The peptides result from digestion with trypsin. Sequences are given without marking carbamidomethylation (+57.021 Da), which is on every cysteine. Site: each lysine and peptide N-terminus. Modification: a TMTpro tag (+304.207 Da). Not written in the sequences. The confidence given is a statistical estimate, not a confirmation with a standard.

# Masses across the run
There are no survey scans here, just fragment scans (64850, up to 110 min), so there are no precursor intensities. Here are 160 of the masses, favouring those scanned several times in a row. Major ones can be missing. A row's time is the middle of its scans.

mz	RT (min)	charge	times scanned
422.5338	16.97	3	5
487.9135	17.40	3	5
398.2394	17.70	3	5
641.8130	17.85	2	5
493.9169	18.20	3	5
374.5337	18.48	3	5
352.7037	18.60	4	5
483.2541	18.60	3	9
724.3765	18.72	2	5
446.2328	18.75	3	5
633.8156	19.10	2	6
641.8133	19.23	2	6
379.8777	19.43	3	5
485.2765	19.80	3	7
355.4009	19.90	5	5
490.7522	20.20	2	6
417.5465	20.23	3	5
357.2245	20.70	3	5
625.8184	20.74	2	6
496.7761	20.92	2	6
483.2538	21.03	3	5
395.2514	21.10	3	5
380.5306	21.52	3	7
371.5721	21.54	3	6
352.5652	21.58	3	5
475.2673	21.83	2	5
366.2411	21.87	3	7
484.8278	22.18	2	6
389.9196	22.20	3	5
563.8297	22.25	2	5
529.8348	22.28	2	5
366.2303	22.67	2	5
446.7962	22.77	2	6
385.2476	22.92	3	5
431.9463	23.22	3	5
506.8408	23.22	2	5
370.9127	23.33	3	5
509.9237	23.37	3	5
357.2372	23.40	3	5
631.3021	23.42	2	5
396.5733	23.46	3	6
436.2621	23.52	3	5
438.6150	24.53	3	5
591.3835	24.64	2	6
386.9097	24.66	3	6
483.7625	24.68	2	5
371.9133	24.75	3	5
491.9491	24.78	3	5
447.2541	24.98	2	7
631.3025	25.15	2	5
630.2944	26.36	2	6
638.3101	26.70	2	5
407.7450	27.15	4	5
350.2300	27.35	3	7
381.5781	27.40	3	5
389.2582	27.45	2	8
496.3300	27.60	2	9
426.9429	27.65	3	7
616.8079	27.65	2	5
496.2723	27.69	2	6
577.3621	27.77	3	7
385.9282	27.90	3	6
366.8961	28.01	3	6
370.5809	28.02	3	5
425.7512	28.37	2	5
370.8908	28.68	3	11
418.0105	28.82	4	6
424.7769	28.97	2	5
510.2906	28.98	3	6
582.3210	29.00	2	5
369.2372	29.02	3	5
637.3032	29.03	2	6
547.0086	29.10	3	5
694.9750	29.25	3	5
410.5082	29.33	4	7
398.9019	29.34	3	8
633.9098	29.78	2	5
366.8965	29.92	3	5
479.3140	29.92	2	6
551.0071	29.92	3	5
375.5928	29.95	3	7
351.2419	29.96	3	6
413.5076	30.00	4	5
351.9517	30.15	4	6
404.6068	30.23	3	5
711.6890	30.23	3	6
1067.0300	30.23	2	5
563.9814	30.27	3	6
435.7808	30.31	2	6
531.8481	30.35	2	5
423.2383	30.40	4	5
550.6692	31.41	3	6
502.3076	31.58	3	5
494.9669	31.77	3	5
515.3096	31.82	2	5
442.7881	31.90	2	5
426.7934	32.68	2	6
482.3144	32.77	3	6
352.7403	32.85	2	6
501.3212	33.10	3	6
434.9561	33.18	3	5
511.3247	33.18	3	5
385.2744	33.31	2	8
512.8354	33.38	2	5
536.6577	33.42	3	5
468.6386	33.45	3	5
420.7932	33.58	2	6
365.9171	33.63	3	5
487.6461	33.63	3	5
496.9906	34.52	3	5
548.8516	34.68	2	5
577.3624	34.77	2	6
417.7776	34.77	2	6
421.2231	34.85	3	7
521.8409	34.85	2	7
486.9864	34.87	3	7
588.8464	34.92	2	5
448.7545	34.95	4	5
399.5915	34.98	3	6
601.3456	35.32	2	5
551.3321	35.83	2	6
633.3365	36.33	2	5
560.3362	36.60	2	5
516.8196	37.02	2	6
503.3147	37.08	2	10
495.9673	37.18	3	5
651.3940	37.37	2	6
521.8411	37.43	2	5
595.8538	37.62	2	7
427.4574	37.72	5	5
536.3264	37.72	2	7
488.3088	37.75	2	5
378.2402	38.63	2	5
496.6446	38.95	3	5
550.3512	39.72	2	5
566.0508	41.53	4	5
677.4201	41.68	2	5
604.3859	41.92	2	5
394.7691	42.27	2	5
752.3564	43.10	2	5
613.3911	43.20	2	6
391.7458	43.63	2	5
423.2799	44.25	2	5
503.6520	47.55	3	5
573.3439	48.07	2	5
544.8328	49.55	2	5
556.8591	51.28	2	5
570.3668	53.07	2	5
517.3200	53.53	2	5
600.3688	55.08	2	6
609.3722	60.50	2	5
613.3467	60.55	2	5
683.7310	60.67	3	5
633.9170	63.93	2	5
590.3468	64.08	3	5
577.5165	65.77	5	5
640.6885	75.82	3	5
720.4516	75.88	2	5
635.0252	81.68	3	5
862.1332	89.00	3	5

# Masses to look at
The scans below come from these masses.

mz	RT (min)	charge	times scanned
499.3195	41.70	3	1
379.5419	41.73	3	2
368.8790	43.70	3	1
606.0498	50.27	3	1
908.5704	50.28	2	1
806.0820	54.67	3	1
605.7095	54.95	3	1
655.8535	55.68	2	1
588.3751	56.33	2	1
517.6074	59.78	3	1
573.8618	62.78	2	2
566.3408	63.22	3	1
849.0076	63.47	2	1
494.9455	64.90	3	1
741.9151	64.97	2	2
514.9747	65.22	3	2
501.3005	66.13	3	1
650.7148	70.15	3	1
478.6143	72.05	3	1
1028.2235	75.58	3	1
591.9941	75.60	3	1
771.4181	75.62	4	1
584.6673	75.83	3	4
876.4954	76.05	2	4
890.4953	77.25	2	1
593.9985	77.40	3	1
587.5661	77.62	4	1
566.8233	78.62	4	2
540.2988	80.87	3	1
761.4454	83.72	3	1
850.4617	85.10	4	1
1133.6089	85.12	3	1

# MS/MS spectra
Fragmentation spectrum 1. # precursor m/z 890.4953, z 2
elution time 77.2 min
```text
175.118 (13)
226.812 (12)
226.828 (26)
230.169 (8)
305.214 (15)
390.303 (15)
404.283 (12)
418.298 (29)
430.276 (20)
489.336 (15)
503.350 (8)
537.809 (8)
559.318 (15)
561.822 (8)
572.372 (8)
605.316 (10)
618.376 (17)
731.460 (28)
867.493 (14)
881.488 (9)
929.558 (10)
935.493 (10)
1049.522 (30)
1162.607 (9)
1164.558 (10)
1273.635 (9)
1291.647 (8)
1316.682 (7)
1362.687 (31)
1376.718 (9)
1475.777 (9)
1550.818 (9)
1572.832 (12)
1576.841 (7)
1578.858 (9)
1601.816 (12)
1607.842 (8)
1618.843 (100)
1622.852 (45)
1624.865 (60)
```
Identified fragments: {"y1": 175.118, "y4": 430.276, "y5": 559.318, "y9": 1049.522, "y10": 1162.607, "y11": 1291.647, "y12": 1362.687, "b1": 418.298, "b2": 489.336, "b3": 618.376, "b4": 731.460, "b6": 929.558, "y11-H2O": 1273.635, "a1": 390.303, "parent-H2O^2": 881.488, "cleaved tag": 305.214}
Match: LAT(+27.99)LPTYEEAIAR
Chance of being right: 90%

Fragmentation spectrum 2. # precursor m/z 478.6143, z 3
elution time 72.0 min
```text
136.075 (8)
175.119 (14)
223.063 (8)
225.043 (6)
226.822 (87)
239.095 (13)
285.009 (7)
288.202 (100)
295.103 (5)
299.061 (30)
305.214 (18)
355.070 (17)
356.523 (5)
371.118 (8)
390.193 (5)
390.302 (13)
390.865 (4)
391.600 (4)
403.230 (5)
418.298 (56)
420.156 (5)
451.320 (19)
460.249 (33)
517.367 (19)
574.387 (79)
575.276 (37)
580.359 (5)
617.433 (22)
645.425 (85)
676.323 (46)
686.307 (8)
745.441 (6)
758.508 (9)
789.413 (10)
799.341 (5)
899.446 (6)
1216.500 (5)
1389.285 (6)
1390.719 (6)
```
Identified fragments: {"y1": 175.119, "y2": 288.202, "y3": 403.230, "y4": 460.249, "y5": 575.276, "y6": 676.323, "y7": 789.413, "b1": 418.298, "b2": 517.367, "b3": 574.387, "b4": 645.425, "b5": 758.508, "a1": 390.302, "a4": 617.433, "cleaved tag": 305.214}
Match: LVGALTDGDIR
Chance of being right: 99%

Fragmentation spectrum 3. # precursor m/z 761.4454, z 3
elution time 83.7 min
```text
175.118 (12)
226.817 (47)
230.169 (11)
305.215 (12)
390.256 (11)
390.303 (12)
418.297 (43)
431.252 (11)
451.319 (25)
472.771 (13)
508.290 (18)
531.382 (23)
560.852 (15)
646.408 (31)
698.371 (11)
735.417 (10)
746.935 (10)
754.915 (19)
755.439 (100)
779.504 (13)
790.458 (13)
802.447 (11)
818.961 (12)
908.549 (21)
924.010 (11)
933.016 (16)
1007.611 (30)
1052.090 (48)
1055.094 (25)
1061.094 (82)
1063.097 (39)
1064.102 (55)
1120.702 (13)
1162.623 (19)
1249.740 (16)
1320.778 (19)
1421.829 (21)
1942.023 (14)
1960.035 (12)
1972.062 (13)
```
Identified fragments: {"y1": 175.118, "y4": 779.504, "y4^2": 390.256, "y5": 908.549, "y6": 1007.611, "y7": 1120.702, "y7^2": 560.852, "y8": 1249.740, "y9": 1320.778, "y10": 1421.829, "y12^2": 818.961, "y14^2": 933.016, "b1": 418.297, "b2": 531.382, "b3": 646.408, "b8": 1162.623, "y14-H2O^2": 924.010, "a1": 390.303, "parent-H2O^3": 755.439, "cleaved tag": 305.215}
Match: LIDQSTAEIVETAKR
Chance of being right: 99%

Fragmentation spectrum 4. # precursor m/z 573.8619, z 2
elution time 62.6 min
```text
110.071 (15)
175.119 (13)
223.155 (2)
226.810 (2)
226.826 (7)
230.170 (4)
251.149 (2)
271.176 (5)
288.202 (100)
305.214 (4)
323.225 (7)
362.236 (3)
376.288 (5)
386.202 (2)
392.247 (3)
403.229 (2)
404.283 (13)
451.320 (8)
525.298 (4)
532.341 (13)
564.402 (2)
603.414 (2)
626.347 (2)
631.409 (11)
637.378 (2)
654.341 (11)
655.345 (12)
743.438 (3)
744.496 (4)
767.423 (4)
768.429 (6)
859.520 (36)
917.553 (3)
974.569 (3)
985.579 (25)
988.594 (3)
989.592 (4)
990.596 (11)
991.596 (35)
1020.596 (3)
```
Identified fragments: {"y1": 175.119, "y2": 288.202, "y3": 403.229, "y6": 743.438, "b1": 404.283, "b2": 532.341, "b3": 631.409, "b4": 744.496, "b5": 859.520, "y2-NH3": 271.176, "y3-NH3": 386.202, "a1": 376.288, "a3": 603.414, "cleaved tag": 305.214}
Match: VQVIDIR
Chance of being right: 95%

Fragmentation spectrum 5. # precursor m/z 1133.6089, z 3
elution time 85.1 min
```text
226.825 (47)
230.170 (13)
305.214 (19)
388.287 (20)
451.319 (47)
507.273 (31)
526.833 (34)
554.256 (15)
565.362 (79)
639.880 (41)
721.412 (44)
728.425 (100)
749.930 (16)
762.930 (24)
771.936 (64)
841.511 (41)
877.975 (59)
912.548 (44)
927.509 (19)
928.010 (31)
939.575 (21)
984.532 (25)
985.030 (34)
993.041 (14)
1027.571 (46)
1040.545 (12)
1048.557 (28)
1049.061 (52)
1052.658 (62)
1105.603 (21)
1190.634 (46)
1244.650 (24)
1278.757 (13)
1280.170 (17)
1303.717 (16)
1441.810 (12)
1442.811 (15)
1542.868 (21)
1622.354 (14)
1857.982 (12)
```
Identified fragments: {"y1": 451.319, "y2": 565.362, "y3": 728.425, "y4": 841.511, "y5": 912.548, "y6": 1027.571, "y7": 1190.634, "y8": 1303.717, "b2": 507.273, "b3": 939.575, "b4": 1052.658, "b4^2": 526.833, "b6": 1278.757, "b6^2": 639.880, "b7": 1441.810, "b7^2": 721.412, "b8": 1542.868, "b8^2": 771.936, "b10^2": 877.975, "b11^2": 927.509, "b12^2": 984.532, "b13^2": 1048.557, "b8-H2O^2": 762.930, "int. PDVNQ": 554.256, "cleaved tag": 305.214, "b11^2 13C": 928.010, "b12^2 13C": 985.030, "b13^2 13C": 1049.061, "b7 13C": 1442.811}
Match: SDKLPEYTPDVNQLYDALYNK
Chance of being right: 99%

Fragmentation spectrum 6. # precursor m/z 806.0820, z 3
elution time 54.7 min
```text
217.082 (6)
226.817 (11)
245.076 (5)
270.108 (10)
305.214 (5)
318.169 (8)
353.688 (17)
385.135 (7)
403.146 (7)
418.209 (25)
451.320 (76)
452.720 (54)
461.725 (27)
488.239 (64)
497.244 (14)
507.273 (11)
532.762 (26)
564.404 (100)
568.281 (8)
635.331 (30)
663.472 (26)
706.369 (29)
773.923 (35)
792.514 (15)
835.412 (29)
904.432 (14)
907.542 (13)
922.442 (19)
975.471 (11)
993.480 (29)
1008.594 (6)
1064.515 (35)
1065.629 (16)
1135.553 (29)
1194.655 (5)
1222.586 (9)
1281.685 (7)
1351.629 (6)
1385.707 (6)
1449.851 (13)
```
Identified fragments: {"y1": 451.320, "y2": 564.404, "y3": 663.472, "y4": 792.514, "y5": 907.542, "y6": 1008.594, "y8": 1194.655, "y9": 1281.685, "b2": 507.273, "b3": 635.331, "b4": 706.369, "b5": 835.412, "b6": 922.442, "b7": 993.480, "b8": 1064.515, "b9": 1135.553, "b10": 1222.586, "b11": 1351.629, "b6-H2O": 904.432, "b7-H2O": 975.471, "int. ES": 217.082, "int. DE": 245.076, "int. EGTD": 403.146, "cleaved tag": 305.214}
Match: SDQAESAAASEGTDEVLK
Chance of being right: 99%

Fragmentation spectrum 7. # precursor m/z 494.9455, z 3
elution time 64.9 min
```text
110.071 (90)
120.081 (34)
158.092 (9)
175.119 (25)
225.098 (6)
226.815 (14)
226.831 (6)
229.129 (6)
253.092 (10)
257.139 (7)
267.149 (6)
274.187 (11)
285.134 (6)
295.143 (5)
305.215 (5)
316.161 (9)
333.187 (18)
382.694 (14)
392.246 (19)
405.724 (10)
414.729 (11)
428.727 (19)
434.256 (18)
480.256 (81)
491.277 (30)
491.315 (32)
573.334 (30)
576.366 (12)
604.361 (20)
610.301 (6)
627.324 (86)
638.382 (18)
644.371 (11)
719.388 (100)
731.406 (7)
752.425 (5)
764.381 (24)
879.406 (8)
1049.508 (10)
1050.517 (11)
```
Identified fragments: {"y1": 175.119, "y2": 274.187, "y5": 573.334, "y6": 644.371, "y7": 731.406, "b1": 392.246, "b2": 491.315, "b3": 638.382, "b4": 752.425, "y1-NH3": 158.092, "imm F": 120.081, "cleaved tag": 305.215}
Match: SVFNSAGLEVR
Chance of being right: 99%
Another precursor seems to contribute: EGLDHFFSAR/3 at m/z 494.93, with y3 333.187, y4 480.256, b2 491.277, b3 604.361, y5 627.324, b4 719.388, y6 764.381, y7 879.406, y9 1049.508

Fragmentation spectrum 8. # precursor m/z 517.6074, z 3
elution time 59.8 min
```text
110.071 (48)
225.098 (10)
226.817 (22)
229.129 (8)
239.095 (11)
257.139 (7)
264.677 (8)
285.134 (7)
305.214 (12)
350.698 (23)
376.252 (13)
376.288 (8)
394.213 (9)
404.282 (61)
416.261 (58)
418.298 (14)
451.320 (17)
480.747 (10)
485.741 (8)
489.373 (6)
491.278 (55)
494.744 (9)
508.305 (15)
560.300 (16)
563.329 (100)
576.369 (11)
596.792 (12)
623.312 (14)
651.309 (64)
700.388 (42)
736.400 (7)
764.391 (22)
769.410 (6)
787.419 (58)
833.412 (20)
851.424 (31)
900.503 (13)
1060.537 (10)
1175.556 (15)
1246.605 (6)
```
Identified fragments: {"y4": 416.261, "y5": 563.329, "y6": 700.388, "y6^2": 350.698, "y7": 787.419, "y7^2": 394.213, "y8": 900.503, "y9": 1060.537, "y10": 1175.556, "b1": 376.252, "b2": 491.278, "b3": 651.309, "b4": 764.391, "b5": 851.424, "b6^2": 494.744, "b8^2": 596.792, "y2-NH3": 229.129, "y7-H2O": 769.410, "b5-H2O": 833.412, "b6-H2O^2": 485.741, "a3": 623.312, "a4": 736.400, "int. SH": 225.098, "int. HF-CO": 257.139, "int. HF": 285.134, "imm H": 110.071, "cleaved tag": 305.214}
Match: ADCLSHFGLAR
Chance of being right: 99%

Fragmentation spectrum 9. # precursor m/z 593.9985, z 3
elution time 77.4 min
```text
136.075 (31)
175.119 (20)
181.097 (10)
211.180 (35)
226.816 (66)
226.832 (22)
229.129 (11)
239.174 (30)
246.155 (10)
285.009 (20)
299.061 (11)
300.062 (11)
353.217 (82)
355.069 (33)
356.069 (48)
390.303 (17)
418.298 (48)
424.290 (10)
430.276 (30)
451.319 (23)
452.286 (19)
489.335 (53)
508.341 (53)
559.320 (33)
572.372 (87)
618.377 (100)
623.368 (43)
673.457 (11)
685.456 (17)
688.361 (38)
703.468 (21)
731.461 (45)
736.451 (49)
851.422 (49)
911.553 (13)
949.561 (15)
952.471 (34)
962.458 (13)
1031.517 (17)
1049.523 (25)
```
Same neutral mass as scan 1, at another charge and at about the same time. The peaks in common include scan 1's b1, b2, b3, b4, y1, y4, y5 and y9.
Identified fragments: {"y1": 175.119, "y2": 246.155, "y4": 430.276, "y5": 559.320, "y6": 688.361, "y7": 851.422, "y8": 952.471, "y9": 1049.523, "b1": 418.298, "b2": 489.335, "b3": 618.377, "b4": 731.461, "y2-NH3": 229.129, "y9-H2O": 1031.517, "b6-H2O": 911.553, "a1": 390.303, "a4": 703.468, "imm Y": 136.075}
Match: LAT(+27.99)LPTYEEAIAR
Chance of being right: 90%

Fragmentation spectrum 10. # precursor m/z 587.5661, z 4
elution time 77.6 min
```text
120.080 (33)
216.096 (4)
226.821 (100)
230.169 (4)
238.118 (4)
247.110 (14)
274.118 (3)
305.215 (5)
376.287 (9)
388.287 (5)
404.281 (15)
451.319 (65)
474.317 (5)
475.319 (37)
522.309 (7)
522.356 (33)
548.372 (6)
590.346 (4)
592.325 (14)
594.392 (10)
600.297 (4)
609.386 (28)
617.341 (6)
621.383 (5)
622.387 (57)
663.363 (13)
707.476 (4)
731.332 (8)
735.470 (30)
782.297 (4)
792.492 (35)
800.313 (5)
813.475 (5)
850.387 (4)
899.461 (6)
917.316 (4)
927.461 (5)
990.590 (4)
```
Identified fragments: {"y1": 451.319, "y2": 522.356, "y3": 609.386, "y5": 813.475, "b1": 404.281, "b2": 475.319, "b3": 622.387, "b4": 735.470, "b5": 792.492, "b7": 990.590, "a1": 376.287, "a3": 594.392, "a4": 707.476, "int. TN": 216.096, "imm F": 120.080, "cleaved tag": 305.215}
Match: VAFLGPTNEDDAGFSAK
Chance of being right: 99%

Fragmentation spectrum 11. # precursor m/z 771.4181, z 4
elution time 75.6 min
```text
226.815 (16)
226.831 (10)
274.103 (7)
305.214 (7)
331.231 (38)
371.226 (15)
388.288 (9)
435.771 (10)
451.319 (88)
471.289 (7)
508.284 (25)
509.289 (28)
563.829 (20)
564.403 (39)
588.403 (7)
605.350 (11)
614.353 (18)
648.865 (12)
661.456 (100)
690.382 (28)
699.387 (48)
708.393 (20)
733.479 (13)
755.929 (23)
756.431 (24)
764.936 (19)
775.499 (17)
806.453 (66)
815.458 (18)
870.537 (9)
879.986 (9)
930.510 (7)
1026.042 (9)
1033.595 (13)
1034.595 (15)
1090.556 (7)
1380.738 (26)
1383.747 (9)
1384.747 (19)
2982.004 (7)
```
Identified fragments: {"y1": 451.319, "y2": 564.403, "y3": 661.456, "y3^2": 331.231, "y4": 775.499, "b4": 733.479, "b5": 870.537, "b5^2": 435.771, "b6^2": 471.289, "b8^2": 563.829, "b9^2": 614.353, "b11^2": 708.393, "b12^2": 764.936, "b13^2": 815.458, "b9-H2O^2": 605.350, "b10-H2O^2": 648.865, "b11-H2O^2": 699.387, "b12-H2O^2": 755.929, "b13-H2O^2": 806.453, "b14-H2O^2": 879.986, "b15-H2O^2": 930.510, "int. TGD": 274.103, "cleaved tag": 305.214, "b12-H2O^2 13C": 756.431}
Match: LTLTHAGQTSTLTFTGDEENPLK
Chance of being right: 99%

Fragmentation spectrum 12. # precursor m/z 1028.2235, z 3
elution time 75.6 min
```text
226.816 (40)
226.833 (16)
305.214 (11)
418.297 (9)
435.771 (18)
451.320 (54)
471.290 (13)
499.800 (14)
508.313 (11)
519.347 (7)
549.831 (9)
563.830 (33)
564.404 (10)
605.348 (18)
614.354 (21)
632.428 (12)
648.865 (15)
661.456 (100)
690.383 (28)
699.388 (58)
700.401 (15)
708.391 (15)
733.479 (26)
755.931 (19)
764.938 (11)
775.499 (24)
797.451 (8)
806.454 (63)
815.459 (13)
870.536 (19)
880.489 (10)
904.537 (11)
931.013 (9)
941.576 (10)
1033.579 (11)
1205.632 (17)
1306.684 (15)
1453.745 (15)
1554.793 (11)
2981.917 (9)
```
The same neutral mass as scan 11, in a different charge state and at about the same time. Recurring here: scan 11's b9^2, b11^2, b12^2, b13^2, y1, y2, y3 and y4.
Identified fragments: {"y1": 451.320, "y2": 564.404, "y3": 661.456, "y4": 775.499, "y5": 904.537, "y6": 1033.579, "y8": 1205.632, "y9": 1306.684, "y10": 1453.745, "y11": 1554.793, "b1": 418.297, "b2": 519.347, "b3": 632.428, "b4": 733.479, "b5": 870.536, "b5^2": 435.771, "b6": 941.576, "b6^2": 471.290, "b7^2": 499.800, "b8^2": 563.830, "b9^2": 614.354, "b11^2": 708.391, "b12^2": 764.938, "b13^2": 815.459, "b9-H2O^2": 605.348, "b10-H2O^2": 648.865, "b11-H2O^2": 699.388, "b12-H2O^2": 755.931, "b13-H2O^2": 806.454, "cleaved tag": 305.214}
Match: LTLTHAGQTSTLTFTGDEENPLK
Chance of being right: 99%

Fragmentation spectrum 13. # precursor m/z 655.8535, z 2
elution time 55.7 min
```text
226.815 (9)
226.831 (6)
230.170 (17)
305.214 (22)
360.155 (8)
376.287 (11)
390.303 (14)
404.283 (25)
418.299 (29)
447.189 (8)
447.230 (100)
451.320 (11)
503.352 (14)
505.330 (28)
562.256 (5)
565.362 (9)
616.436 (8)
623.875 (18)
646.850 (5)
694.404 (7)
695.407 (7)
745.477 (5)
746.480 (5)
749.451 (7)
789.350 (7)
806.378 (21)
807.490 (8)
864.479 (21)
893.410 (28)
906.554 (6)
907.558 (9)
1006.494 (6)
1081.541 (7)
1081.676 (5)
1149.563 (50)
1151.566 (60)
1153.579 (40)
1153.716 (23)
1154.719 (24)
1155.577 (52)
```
Identified fragments: {"y4": 447.230, "y5": 562.256, "y7": 806.378, "y8": 893.410, "b1": 418.299, "b2": 505.330, "b4": 749.451, "b5": 864.479, "y7-NH3": 789.350, "a1": 390.303, "parent-H2O^2": 646.850, "int. PFD": 360.155, "int. SPFD": 447.189, "cleaved tag": 305.214}
Match: ISPFDSNAR
Chance of being right: 99%

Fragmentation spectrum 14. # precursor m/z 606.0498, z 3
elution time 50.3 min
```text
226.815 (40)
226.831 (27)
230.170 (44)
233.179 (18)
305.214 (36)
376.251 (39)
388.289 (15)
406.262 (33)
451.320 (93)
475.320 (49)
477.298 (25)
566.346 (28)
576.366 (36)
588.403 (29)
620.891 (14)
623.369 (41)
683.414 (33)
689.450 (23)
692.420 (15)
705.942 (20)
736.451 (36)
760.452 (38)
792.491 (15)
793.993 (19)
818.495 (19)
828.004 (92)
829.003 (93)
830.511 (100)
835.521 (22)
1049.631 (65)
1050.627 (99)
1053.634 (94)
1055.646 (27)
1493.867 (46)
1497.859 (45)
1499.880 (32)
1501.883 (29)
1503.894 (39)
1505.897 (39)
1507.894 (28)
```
Identified fragments: {"y1": 451.320, "y2": 566.346, "y5^2": 620.891, "y7^2": 705.942, "b1": 406.262, "b2": 477.298, "b3": 576.366, "b4": 689.450, "b5": 818.495, "b7^2": 683.414, "cleaved tag": 305.214}
Match: TAVIEKDK
Chance of being right: 99%

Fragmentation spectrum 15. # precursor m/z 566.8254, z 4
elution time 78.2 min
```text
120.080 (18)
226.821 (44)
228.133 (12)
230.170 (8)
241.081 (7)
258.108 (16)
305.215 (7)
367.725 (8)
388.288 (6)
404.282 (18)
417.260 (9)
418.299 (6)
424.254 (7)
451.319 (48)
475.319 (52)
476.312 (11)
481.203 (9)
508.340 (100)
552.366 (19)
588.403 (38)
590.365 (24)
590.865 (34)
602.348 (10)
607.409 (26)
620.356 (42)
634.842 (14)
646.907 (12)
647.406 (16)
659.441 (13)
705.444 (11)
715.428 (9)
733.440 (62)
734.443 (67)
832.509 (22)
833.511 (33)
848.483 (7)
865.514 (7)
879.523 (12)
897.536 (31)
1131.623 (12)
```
Identified fragments: {"y1": 451.319, "y2": 552.366, "y5": 897.536, "b1": 404.282, "b2": 475.319, "b3": 588.403, "b4": 659.441, "b8": 1131.623, "b9^2": 634.842, "y5-H2O": 879.523, "int. N(+0.98)DLH": 481.203, "imm F": 120.080, "cleaved tag": 305.215}
Match: VALAEN(+0.98)DLHVPTFTK
Chance of being right: 95%

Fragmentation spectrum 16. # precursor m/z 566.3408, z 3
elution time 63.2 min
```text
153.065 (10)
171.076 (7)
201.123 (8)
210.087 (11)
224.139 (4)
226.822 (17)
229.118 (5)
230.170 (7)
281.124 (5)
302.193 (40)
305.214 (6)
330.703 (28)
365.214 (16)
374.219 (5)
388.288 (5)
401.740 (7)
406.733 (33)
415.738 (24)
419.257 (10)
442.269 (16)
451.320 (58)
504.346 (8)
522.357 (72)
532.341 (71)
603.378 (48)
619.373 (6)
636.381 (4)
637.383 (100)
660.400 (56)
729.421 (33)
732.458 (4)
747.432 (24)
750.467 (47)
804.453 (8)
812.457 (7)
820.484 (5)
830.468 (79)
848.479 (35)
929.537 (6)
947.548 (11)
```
Identified fragments: {"y1": 451.320, "y2": 522.357, "y3": 637.383, "y4": 750.467, "b2": 419.257, "b3": 532.341, "b4": 603.378, "b5": 660.400, "b6": 747.432, "b7": 848.479, "b8": 947.548, "y3-H2O": 619.373, "y4-H2O": 732.458, "b6-H2O": 729.421, "b7-H2O": 830.468, "b8-H2O": 929.537, "a3": 504.346, "a7": 820.484, "int. TV": 201.123, "int. LD": 229.118, "cleaved tag": 305.214}
Match: GGLAGSTVLDAK
Chance of being right: 99%

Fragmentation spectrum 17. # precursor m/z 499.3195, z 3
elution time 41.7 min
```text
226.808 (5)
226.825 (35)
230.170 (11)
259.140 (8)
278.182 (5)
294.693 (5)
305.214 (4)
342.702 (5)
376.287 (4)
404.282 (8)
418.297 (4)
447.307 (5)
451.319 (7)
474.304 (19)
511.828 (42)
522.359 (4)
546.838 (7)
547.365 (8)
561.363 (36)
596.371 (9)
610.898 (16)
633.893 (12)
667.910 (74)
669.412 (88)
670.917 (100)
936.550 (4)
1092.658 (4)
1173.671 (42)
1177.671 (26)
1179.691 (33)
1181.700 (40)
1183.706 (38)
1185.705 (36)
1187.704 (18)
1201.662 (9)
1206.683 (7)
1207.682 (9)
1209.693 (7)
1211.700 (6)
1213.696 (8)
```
Identified fragments: {"y4": 474.304, "y7^2": 546.838, "b1": 404.282, "b3^2": 447.307, "b4^2": 511.828, "b5^2": 561.363, "b6^2": 610.898, "y2-NH3": 259.140, "a1": 376.287, "cleaved tag": 305.214}
Match: VKGEVVTR
Chance of being right: 99%

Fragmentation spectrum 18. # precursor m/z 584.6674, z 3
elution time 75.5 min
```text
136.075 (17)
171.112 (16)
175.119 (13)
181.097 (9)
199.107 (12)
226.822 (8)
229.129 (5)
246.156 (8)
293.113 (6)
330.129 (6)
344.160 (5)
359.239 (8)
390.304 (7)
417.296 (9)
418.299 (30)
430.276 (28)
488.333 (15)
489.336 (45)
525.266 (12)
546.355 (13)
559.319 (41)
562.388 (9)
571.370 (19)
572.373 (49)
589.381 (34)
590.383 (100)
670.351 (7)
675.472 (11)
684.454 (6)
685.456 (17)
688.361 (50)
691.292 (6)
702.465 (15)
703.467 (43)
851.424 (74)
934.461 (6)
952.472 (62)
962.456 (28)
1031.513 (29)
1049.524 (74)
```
Compared with scan 9, this peptide measures about 27.99 Da lighter. The peaks in common include scan 9's y1, y2, y4, y5, y6, y7, y8 and y9. Shifted by that mass: scan 9's b3 to 590.383, b4 to 703.467.
Identified fragments: {"y1": 175.119, "y2": 246.156, "y3": 359.239, "y4": 430.276, "y5": 559.319, "y6": 688.361, "y7": 851.424, "y8": 952.472, "y9": 1049.524, "y9^2": 525.266, "b1": 418.299, "b2": 489.336, "b3": 590.383, "b4": 703.467, "y2-NH3": 229.129, "y6-H2O": 670.351, "y8-H2O": 934.461, "y9-H2O": 1031.513, "b3-H2O": 572.373, "b4-H2O": 685.456, "a1": 390.304, "a3": 562.388, "a4": 675.472, "int. PT-CO": 171.112, "int. PT-H2O": 181.097, "int. PT": 199.107, "int. YE": 293.113, "int. EEA": 330.129, "int. PTYEEA": 691.292, "imm Y": 136.075}
Match: LATLPTYEEAIAR
Chance of being right: 99%

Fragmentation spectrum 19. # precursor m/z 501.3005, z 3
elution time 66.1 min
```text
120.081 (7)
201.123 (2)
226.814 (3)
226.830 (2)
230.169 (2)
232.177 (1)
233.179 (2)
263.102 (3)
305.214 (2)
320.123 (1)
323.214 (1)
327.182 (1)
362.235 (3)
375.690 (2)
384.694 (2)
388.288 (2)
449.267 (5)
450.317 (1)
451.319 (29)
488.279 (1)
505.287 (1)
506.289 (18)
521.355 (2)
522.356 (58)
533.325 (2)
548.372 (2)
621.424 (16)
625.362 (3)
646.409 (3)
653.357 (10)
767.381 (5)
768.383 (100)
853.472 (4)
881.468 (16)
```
Identified fragments: {"y1": 451.319, "y2": 522.356, "y3": 621.424, "b1": 362.235, "b2": 449.267, "b3": 506.289, "b4": 653.357, "b5": 768.383, "b6": 881.468, "b3-H2O": 488.279, "a4": 625.362, "a6": 853.472, "int. FD": 263.102, "int. GFD": 320.123, "imm F": 120.081, "cleaved tag": 305.214}
Match: GSGFDIVAK
Chance of being right: 99%

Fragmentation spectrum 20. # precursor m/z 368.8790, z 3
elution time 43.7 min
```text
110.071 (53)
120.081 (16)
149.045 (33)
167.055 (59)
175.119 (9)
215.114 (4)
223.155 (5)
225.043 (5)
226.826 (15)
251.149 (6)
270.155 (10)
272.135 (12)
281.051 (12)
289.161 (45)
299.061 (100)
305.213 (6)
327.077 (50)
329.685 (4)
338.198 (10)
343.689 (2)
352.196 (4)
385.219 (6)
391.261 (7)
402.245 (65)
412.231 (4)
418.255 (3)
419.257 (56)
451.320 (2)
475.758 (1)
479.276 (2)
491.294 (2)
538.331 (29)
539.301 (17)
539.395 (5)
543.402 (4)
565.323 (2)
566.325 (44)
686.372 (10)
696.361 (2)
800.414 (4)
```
Identified fragments: {"y1": 175.119, "y3": 289.161, "y4": 402.245, "y5": 539.301, "y5^2": 270.155, "y6": 686.372, "y6^2": 343.689, "b1": 419.257, "b2": 566.325, "b3^2": 352.196, "y2-NH3": 215.114, "y3-NH3": 272.135, "y4-NH3": 385.219, "a1": 391.261, "a2": 538.331, "int. HL-CO": 223.155, "int. HL": 251.149, "imm H": 110.071, "imm F": 120.081, "cleaved tag": 305.213}
Match: NFHLGGR
Chance of being right: 99%

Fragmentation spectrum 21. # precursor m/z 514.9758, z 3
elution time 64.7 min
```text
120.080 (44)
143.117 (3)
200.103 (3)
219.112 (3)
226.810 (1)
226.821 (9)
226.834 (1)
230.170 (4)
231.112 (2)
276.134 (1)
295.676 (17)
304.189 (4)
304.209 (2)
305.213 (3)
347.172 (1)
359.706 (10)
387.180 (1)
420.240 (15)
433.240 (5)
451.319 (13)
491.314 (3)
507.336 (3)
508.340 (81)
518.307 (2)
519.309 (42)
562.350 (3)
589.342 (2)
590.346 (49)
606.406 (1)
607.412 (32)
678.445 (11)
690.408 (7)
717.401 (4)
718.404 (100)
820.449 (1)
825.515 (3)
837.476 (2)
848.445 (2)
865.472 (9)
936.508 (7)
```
Identified fragments: {"y1": 451.319, "y2": 508.340, "y3": 607.412, "y3^2": 304.209, "y4": 678.445, "y5": 825.515, "b1": 420.240, "b2": 519.309, "b3": 590.346, "b4": 718.404, "b5": 865.472, "b6": 936.508, "b5-NH3": 848.445, "a2": 491.314, "a4": 690.408, "a5": 837.476, "int. AQ": 200.103, "int. FA": 219.112, "int. QF": 276.134, "int. AQF": 347.172, "imm F": 120.080, "cleaved tag": 305.213}
Match: DVAQFAVGK
Chance of being right: 99%

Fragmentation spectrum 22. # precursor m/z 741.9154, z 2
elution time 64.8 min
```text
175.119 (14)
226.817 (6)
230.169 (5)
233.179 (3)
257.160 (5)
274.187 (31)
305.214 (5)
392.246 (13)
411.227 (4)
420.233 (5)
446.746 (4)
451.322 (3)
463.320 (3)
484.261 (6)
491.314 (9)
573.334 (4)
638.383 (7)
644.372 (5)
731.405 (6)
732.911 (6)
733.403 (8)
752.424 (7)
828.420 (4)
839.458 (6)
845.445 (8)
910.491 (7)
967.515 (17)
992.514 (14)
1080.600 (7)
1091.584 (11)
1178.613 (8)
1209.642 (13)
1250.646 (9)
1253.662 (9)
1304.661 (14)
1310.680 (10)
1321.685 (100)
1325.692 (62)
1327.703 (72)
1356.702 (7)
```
The same neutral mass as scan 7, in a different charge state and at about the same time. Recurring here: scan 7's b2, b3, b4, y1, y2, y5, y6 and y7.
Identified fragments: {"y1": 175.119, "y2": 274.187, "y5": 573.334, "y6": 644.372, "y7": 731.405, "y8": 845.445, "y9": 992.514, "y10": 1091.584, "b1": 392.246, "b2": 491.314, "b3": 638.383, "b4": 752.424, "b5": 839.458, "b6": 910.491, "b7": 967.515, "b8": 1080.600, "b9": 1209.642, "y2-NH3": 257.160, "y8-NH3": 828.420, "a2": 463.320, "parent-H2O^2": 732.911, "parent-NH3^2": 733.403, "cleaved tag": 305.214}
Match: SVFNSAGLEVR
Chance of being right: 99%

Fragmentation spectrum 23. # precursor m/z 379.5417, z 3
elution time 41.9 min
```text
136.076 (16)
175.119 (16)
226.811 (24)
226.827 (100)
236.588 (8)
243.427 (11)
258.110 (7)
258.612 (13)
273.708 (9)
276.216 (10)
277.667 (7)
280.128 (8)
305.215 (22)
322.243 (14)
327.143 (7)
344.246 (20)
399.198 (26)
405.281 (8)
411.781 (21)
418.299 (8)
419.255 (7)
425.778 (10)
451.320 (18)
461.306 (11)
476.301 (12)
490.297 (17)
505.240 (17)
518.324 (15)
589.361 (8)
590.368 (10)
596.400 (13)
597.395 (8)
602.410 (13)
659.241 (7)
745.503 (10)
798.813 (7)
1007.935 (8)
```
Identified fragments: none
Match: unassigned

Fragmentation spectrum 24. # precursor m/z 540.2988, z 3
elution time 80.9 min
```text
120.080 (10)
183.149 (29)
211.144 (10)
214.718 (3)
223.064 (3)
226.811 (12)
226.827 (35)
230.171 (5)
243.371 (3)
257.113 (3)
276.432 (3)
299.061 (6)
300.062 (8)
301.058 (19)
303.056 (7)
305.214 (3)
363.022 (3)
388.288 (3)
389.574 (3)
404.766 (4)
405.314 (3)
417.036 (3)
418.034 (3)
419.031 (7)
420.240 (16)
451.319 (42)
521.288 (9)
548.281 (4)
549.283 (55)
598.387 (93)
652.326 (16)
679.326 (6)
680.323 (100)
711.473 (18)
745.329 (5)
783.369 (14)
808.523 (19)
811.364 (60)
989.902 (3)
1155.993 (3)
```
Identified fragments: {"y1": 451.319, "y2": 598.387, "y3": 711.473, "y4": 808.523, "y4^2": 404.766, "b1": 420.240, "b2": 549.283, "b3": 680.323, "b4": 811.364, "a2": 521.288, "a3": 652.326, "a4": 783.369, "int. PI-CO": 183.149, "int. PI": 211.144, "imm F": 120.080, "cleaved tag": 305.214}
Match: DEMMPIFK
Chance of being right: 99%

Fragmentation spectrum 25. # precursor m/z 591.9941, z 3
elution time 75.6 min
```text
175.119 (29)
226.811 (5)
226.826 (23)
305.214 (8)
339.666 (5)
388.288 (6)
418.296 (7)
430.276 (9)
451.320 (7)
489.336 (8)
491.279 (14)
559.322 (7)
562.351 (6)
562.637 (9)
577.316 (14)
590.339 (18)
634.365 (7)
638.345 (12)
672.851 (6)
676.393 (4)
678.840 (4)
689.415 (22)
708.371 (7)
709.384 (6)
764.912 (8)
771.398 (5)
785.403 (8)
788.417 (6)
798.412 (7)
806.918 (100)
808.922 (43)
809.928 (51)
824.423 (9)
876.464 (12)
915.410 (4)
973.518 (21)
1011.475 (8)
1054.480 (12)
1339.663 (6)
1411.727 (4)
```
Identified fragments: {"y1": 175.119, "y4": 430.276, "y5": 559.322, "y12^2": 678.840, "b1": 418.296, "b2": 489.336, "y9-NH3": 1054.480, "cleaved tag": 305.214}
Match: LATLPTYEEAIAR with a sodium ion in place of a proton (+21.982 Da); the site is not settled
Chance of being right: 40%

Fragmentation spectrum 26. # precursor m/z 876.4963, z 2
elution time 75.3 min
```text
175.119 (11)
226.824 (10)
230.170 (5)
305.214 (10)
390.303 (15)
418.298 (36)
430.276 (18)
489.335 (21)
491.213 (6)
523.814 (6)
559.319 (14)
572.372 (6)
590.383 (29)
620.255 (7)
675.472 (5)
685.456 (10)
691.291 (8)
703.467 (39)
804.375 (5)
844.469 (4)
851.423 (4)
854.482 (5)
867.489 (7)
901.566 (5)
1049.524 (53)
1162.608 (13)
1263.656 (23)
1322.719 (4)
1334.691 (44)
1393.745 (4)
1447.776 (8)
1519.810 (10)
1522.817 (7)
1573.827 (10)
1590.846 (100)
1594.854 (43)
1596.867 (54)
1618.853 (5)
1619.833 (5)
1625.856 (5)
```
Same neutral mass as scan 18, at another charge and at about the same time. Recurring here: that scan's b2, b3, b4, y1, y4, y5, y7 and y9.
Identified fragments: {"y1": 175.119, "y4": 430.276, "y5": 559.319, "y7": 851.423, "y9": 1049.524, "y10": 1162.608, "y11": 1263.656, "y12": 1334.691, "b1": 418.298, "b2": 489.335, "b3": 590.383, "b4": 703.467, "b6": 901.566, "b9": 1322.719, "b10": 1393.745, "b3-H2O": 572.372, "b4-H2O": 685.456, "a1": 390.303, "a4": 675.472, "parent-H2O^2": 867.489, "int. PTYE": 491.213, "int. PTYEE": 620.255, "int. PTYEEA": 691.291, "cleaved tag": 305.214}
Match: LATLPTYEEAIAR
Chance of being right: 99%

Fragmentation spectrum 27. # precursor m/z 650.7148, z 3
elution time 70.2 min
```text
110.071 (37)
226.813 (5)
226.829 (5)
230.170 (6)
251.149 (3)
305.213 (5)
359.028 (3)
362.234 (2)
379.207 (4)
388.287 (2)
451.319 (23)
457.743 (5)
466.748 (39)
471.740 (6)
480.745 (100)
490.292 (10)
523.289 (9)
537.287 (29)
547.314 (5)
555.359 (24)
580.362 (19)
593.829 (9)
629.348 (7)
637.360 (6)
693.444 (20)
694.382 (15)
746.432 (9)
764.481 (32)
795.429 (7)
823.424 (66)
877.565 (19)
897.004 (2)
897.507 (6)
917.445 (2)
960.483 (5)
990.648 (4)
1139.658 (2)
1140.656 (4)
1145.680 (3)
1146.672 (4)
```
Identified fragments: {"y1": 451.319, "y2": 580.362, "y3": 693.444, "y4": 764.481, "y5": 877.565, "y6": 990.648, "b1": 362.234, "b2": 490.292, "b3": 637.360, "b4": 694.382, "b5": 823.424, "b6": 960.483, "b6^2": 480.745, "b7^2": 537.287, "b8^2": 593.829, "b9^2": 629.348, "b6-H2O^2": 471.740, "a5": 795.429, "int. HL": 251.149, "imm H": 110.071, "cleaved tag": 305.213}
Match: GQFGEHLIALEK
Chance of being right: 99%

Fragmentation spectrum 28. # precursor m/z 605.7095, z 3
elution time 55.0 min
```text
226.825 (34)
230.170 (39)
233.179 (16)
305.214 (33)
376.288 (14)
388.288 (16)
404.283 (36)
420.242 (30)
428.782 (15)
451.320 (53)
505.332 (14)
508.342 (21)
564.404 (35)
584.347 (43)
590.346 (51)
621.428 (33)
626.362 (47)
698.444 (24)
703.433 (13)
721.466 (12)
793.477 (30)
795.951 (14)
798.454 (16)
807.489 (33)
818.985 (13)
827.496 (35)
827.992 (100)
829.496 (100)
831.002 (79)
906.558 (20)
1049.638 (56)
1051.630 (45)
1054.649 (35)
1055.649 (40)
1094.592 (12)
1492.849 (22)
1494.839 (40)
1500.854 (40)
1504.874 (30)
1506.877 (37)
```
Identified fragments: {"y1": 451.320, "y2": 564.404, "y4": 793.477, "y5": 906.558, "y7^2": 698.444, "b1": 420.242, "b6^2": 626.362, "cleaved tag": 305.214}
Match: DGKLNDLK
Chance of being right: 99%

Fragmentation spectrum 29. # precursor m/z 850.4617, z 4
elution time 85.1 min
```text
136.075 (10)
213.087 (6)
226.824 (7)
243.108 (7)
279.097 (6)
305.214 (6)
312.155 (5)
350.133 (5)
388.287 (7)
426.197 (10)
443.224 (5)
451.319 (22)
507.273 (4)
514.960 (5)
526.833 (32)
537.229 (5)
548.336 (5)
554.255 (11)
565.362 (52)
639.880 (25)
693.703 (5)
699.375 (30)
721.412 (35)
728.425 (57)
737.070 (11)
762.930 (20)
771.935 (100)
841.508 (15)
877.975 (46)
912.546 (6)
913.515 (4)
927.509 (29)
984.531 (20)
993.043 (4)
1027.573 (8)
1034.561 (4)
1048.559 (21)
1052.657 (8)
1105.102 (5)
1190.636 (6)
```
The same neutral mass as scan 5, at another charge and at about the same time. Shared peaks include scan 5's b13^2, y1, y2, y3, y4, y5, y6 and y7.
Identified fragments: {"y1": 451.319, "y2": 565.362, "y3": 728.425, "y4": 841.508, "y5": 912.546, "y6": 1027.573, "y7": 1190.636, "b2": 507.273, "b4": 1052.657, "b4^2": 526.833, "b6^2": 639.880, "b7^2": 721.412, "b8^2": 771.935, "b10^2": 877.975, "b11^2": 927.509, "b12^2": 984.531, "b13^2": 1048.559, "b14^2": 1105.102, "y2-NH3": 548.336, "b8-H2O^2": 762.930, "int. PD": 213.087, "int. NQ": 243.108, "int. YD": 279.097, "int. PDV": 312.155, "int. YDA": 350.133, "int. PDVN": 426.197, "int. PDVNQ": 554.255, "imm Y": 136.075, "cleaved tag": 305.214}
Match: SDKLPEYTPDVNQLYDALYNK
Chance of being right: 99%

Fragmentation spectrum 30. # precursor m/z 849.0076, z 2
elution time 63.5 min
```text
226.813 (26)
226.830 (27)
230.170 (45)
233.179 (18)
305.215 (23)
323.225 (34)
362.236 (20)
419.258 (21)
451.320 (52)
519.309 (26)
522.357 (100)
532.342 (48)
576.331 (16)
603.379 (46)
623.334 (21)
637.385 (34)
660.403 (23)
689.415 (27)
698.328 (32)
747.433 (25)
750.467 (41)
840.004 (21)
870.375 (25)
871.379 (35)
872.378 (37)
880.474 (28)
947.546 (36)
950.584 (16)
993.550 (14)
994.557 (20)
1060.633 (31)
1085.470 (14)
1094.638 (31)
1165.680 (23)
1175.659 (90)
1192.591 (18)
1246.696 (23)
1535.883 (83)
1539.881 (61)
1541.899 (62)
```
Same neutral mass as scan 16, at another charge and at about the same time. Shared peaks include that scan's b4, b5, b6, b8, y1, y2, y3 and y4.
Identified fragments: {"y1": 451.320, "y2": 522.357, "y3": 637.385, "y4": 750.467, "y6": 950.584, "y7^2": 519.309, "y8": 1094.638, "y9": 1165.680, "b1": 362.236, "b2": 419.258, "b3": 532.342, "b4": 603.379, "b5": 660.403, "b6": 747.433, "b8": 947.546, "b9": 1060.633, "b10": 1175.659, "b11": 1246.696, "parent-H2O^2": 840.004, "cleaved tag": 305.215}
Match: GGLAGSTVLDAK
Chance of being right: 99%

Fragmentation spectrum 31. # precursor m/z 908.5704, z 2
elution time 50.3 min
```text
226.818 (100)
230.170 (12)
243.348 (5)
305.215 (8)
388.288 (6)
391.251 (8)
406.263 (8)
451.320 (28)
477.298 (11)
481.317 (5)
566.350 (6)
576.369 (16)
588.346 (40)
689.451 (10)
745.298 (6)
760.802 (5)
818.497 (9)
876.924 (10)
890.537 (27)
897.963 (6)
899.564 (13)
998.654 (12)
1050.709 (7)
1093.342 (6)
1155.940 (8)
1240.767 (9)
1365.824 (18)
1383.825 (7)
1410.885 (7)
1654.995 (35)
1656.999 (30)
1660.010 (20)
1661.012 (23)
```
The same neutral mass as scan 14, at another charge and at about the same time. Shared peaks include that scan's b1, b2, b3, b4, b5, y1 and y2.
Identified fragments: {"y1": 451.320, "y2": 566.350, "y3": 998.654, "y5": 1240.767, "y7": 1410.885, "b1": 406.263, "b2": 477.298, "b3": 576.369, "b4": 689.451, "b5": 818.497, "b7": 1365.824, "parent-H2O^2": 899.564, "cleaved tag": 305.215}
Match: TAVIEKDK
Chance of being right: 99%

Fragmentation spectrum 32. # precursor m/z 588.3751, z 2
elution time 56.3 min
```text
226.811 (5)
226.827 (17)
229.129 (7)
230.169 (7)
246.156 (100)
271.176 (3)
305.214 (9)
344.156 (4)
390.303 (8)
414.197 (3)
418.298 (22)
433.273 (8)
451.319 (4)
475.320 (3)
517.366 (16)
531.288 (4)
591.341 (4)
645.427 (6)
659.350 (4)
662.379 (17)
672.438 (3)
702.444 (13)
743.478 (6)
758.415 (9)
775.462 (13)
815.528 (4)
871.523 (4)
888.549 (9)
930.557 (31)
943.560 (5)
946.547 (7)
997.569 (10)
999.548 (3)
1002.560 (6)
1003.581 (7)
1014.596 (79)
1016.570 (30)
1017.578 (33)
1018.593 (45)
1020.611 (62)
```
Identified fragments: {"y6": 672.438, "y7": 743.478, "b1": 433.273, "b3": 591.341, "b4": 662.379, "b5": 775.462, "b6": 888.549, "y2-NH3": 271.176, "b6-NH3": 871.523, "cleaved tag": 305.214}
Match: QASAILIR
Chance of being right: 90%
Another precursor seems to contribute: LVQGLDAR/2 at m/z 588.36, with y2 246.156, b2 517.366, y5 531.288, b3 645.427, y6 659.350, b4 702.444, y7 758.415, b5 815.528, b6 930.557

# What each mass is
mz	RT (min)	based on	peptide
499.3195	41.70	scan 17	VKGEVVTR
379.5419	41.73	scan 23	not assigned
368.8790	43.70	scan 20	NFHLGGR
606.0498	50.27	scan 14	TAVIEKDK
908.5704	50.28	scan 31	TAVIEKDK
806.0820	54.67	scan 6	SDQAESAAASEGTDEVLK
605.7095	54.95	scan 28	DGKLNDLK
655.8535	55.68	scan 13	ISPFDSNAR
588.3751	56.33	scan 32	QASAILIR
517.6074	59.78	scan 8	ADCLSHFGLAR
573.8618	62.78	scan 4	VQVIDIR
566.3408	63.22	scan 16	GGLAGSTVLDAK
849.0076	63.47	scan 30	GGLAGSTVLDAK
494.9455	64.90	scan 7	SVFNSAGLEVR
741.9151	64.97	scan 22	SVFNSAGLEVR
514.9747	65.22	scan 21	DVAQFAVGK
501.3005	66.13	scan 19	GSGFDIVAK
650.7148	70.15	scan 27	GQFGEHLIALEK
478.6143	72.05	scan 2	LVGALTDGDIR
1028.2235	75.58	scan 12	LTLTHAGQTSTLTFTGDEENPLK
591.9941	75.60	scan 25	LATLPTYEEAIAR with a sodium ion in place of a proton (+21.982 Da); the site is not settled (only a guess)
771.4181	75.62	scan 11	LTLTHAGQTSTLTFTGDEENPLK
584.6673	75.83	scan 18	LATLPTYEEAIAR
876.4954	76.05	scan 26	LATLPTYEEAIAR
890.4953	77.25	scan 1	LAT(+27.99)LPTYEEAIAR
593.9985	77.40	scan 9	LAT(+27.99)LPTYEEAIAR
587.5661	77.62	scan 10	VAFLGPTNEDDAGFSAK
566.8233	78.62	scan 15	VALAEN(+0.98)DLHVPTFTK
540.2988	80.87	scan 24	DEMMPIFK
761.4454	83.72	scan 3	LIDQSTAEIVETAKR
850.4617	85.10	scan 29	SDKLPEYTPDVNQLYDALYNK
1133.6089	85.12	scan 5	SDKLPEYTPDVNQLYDALYNK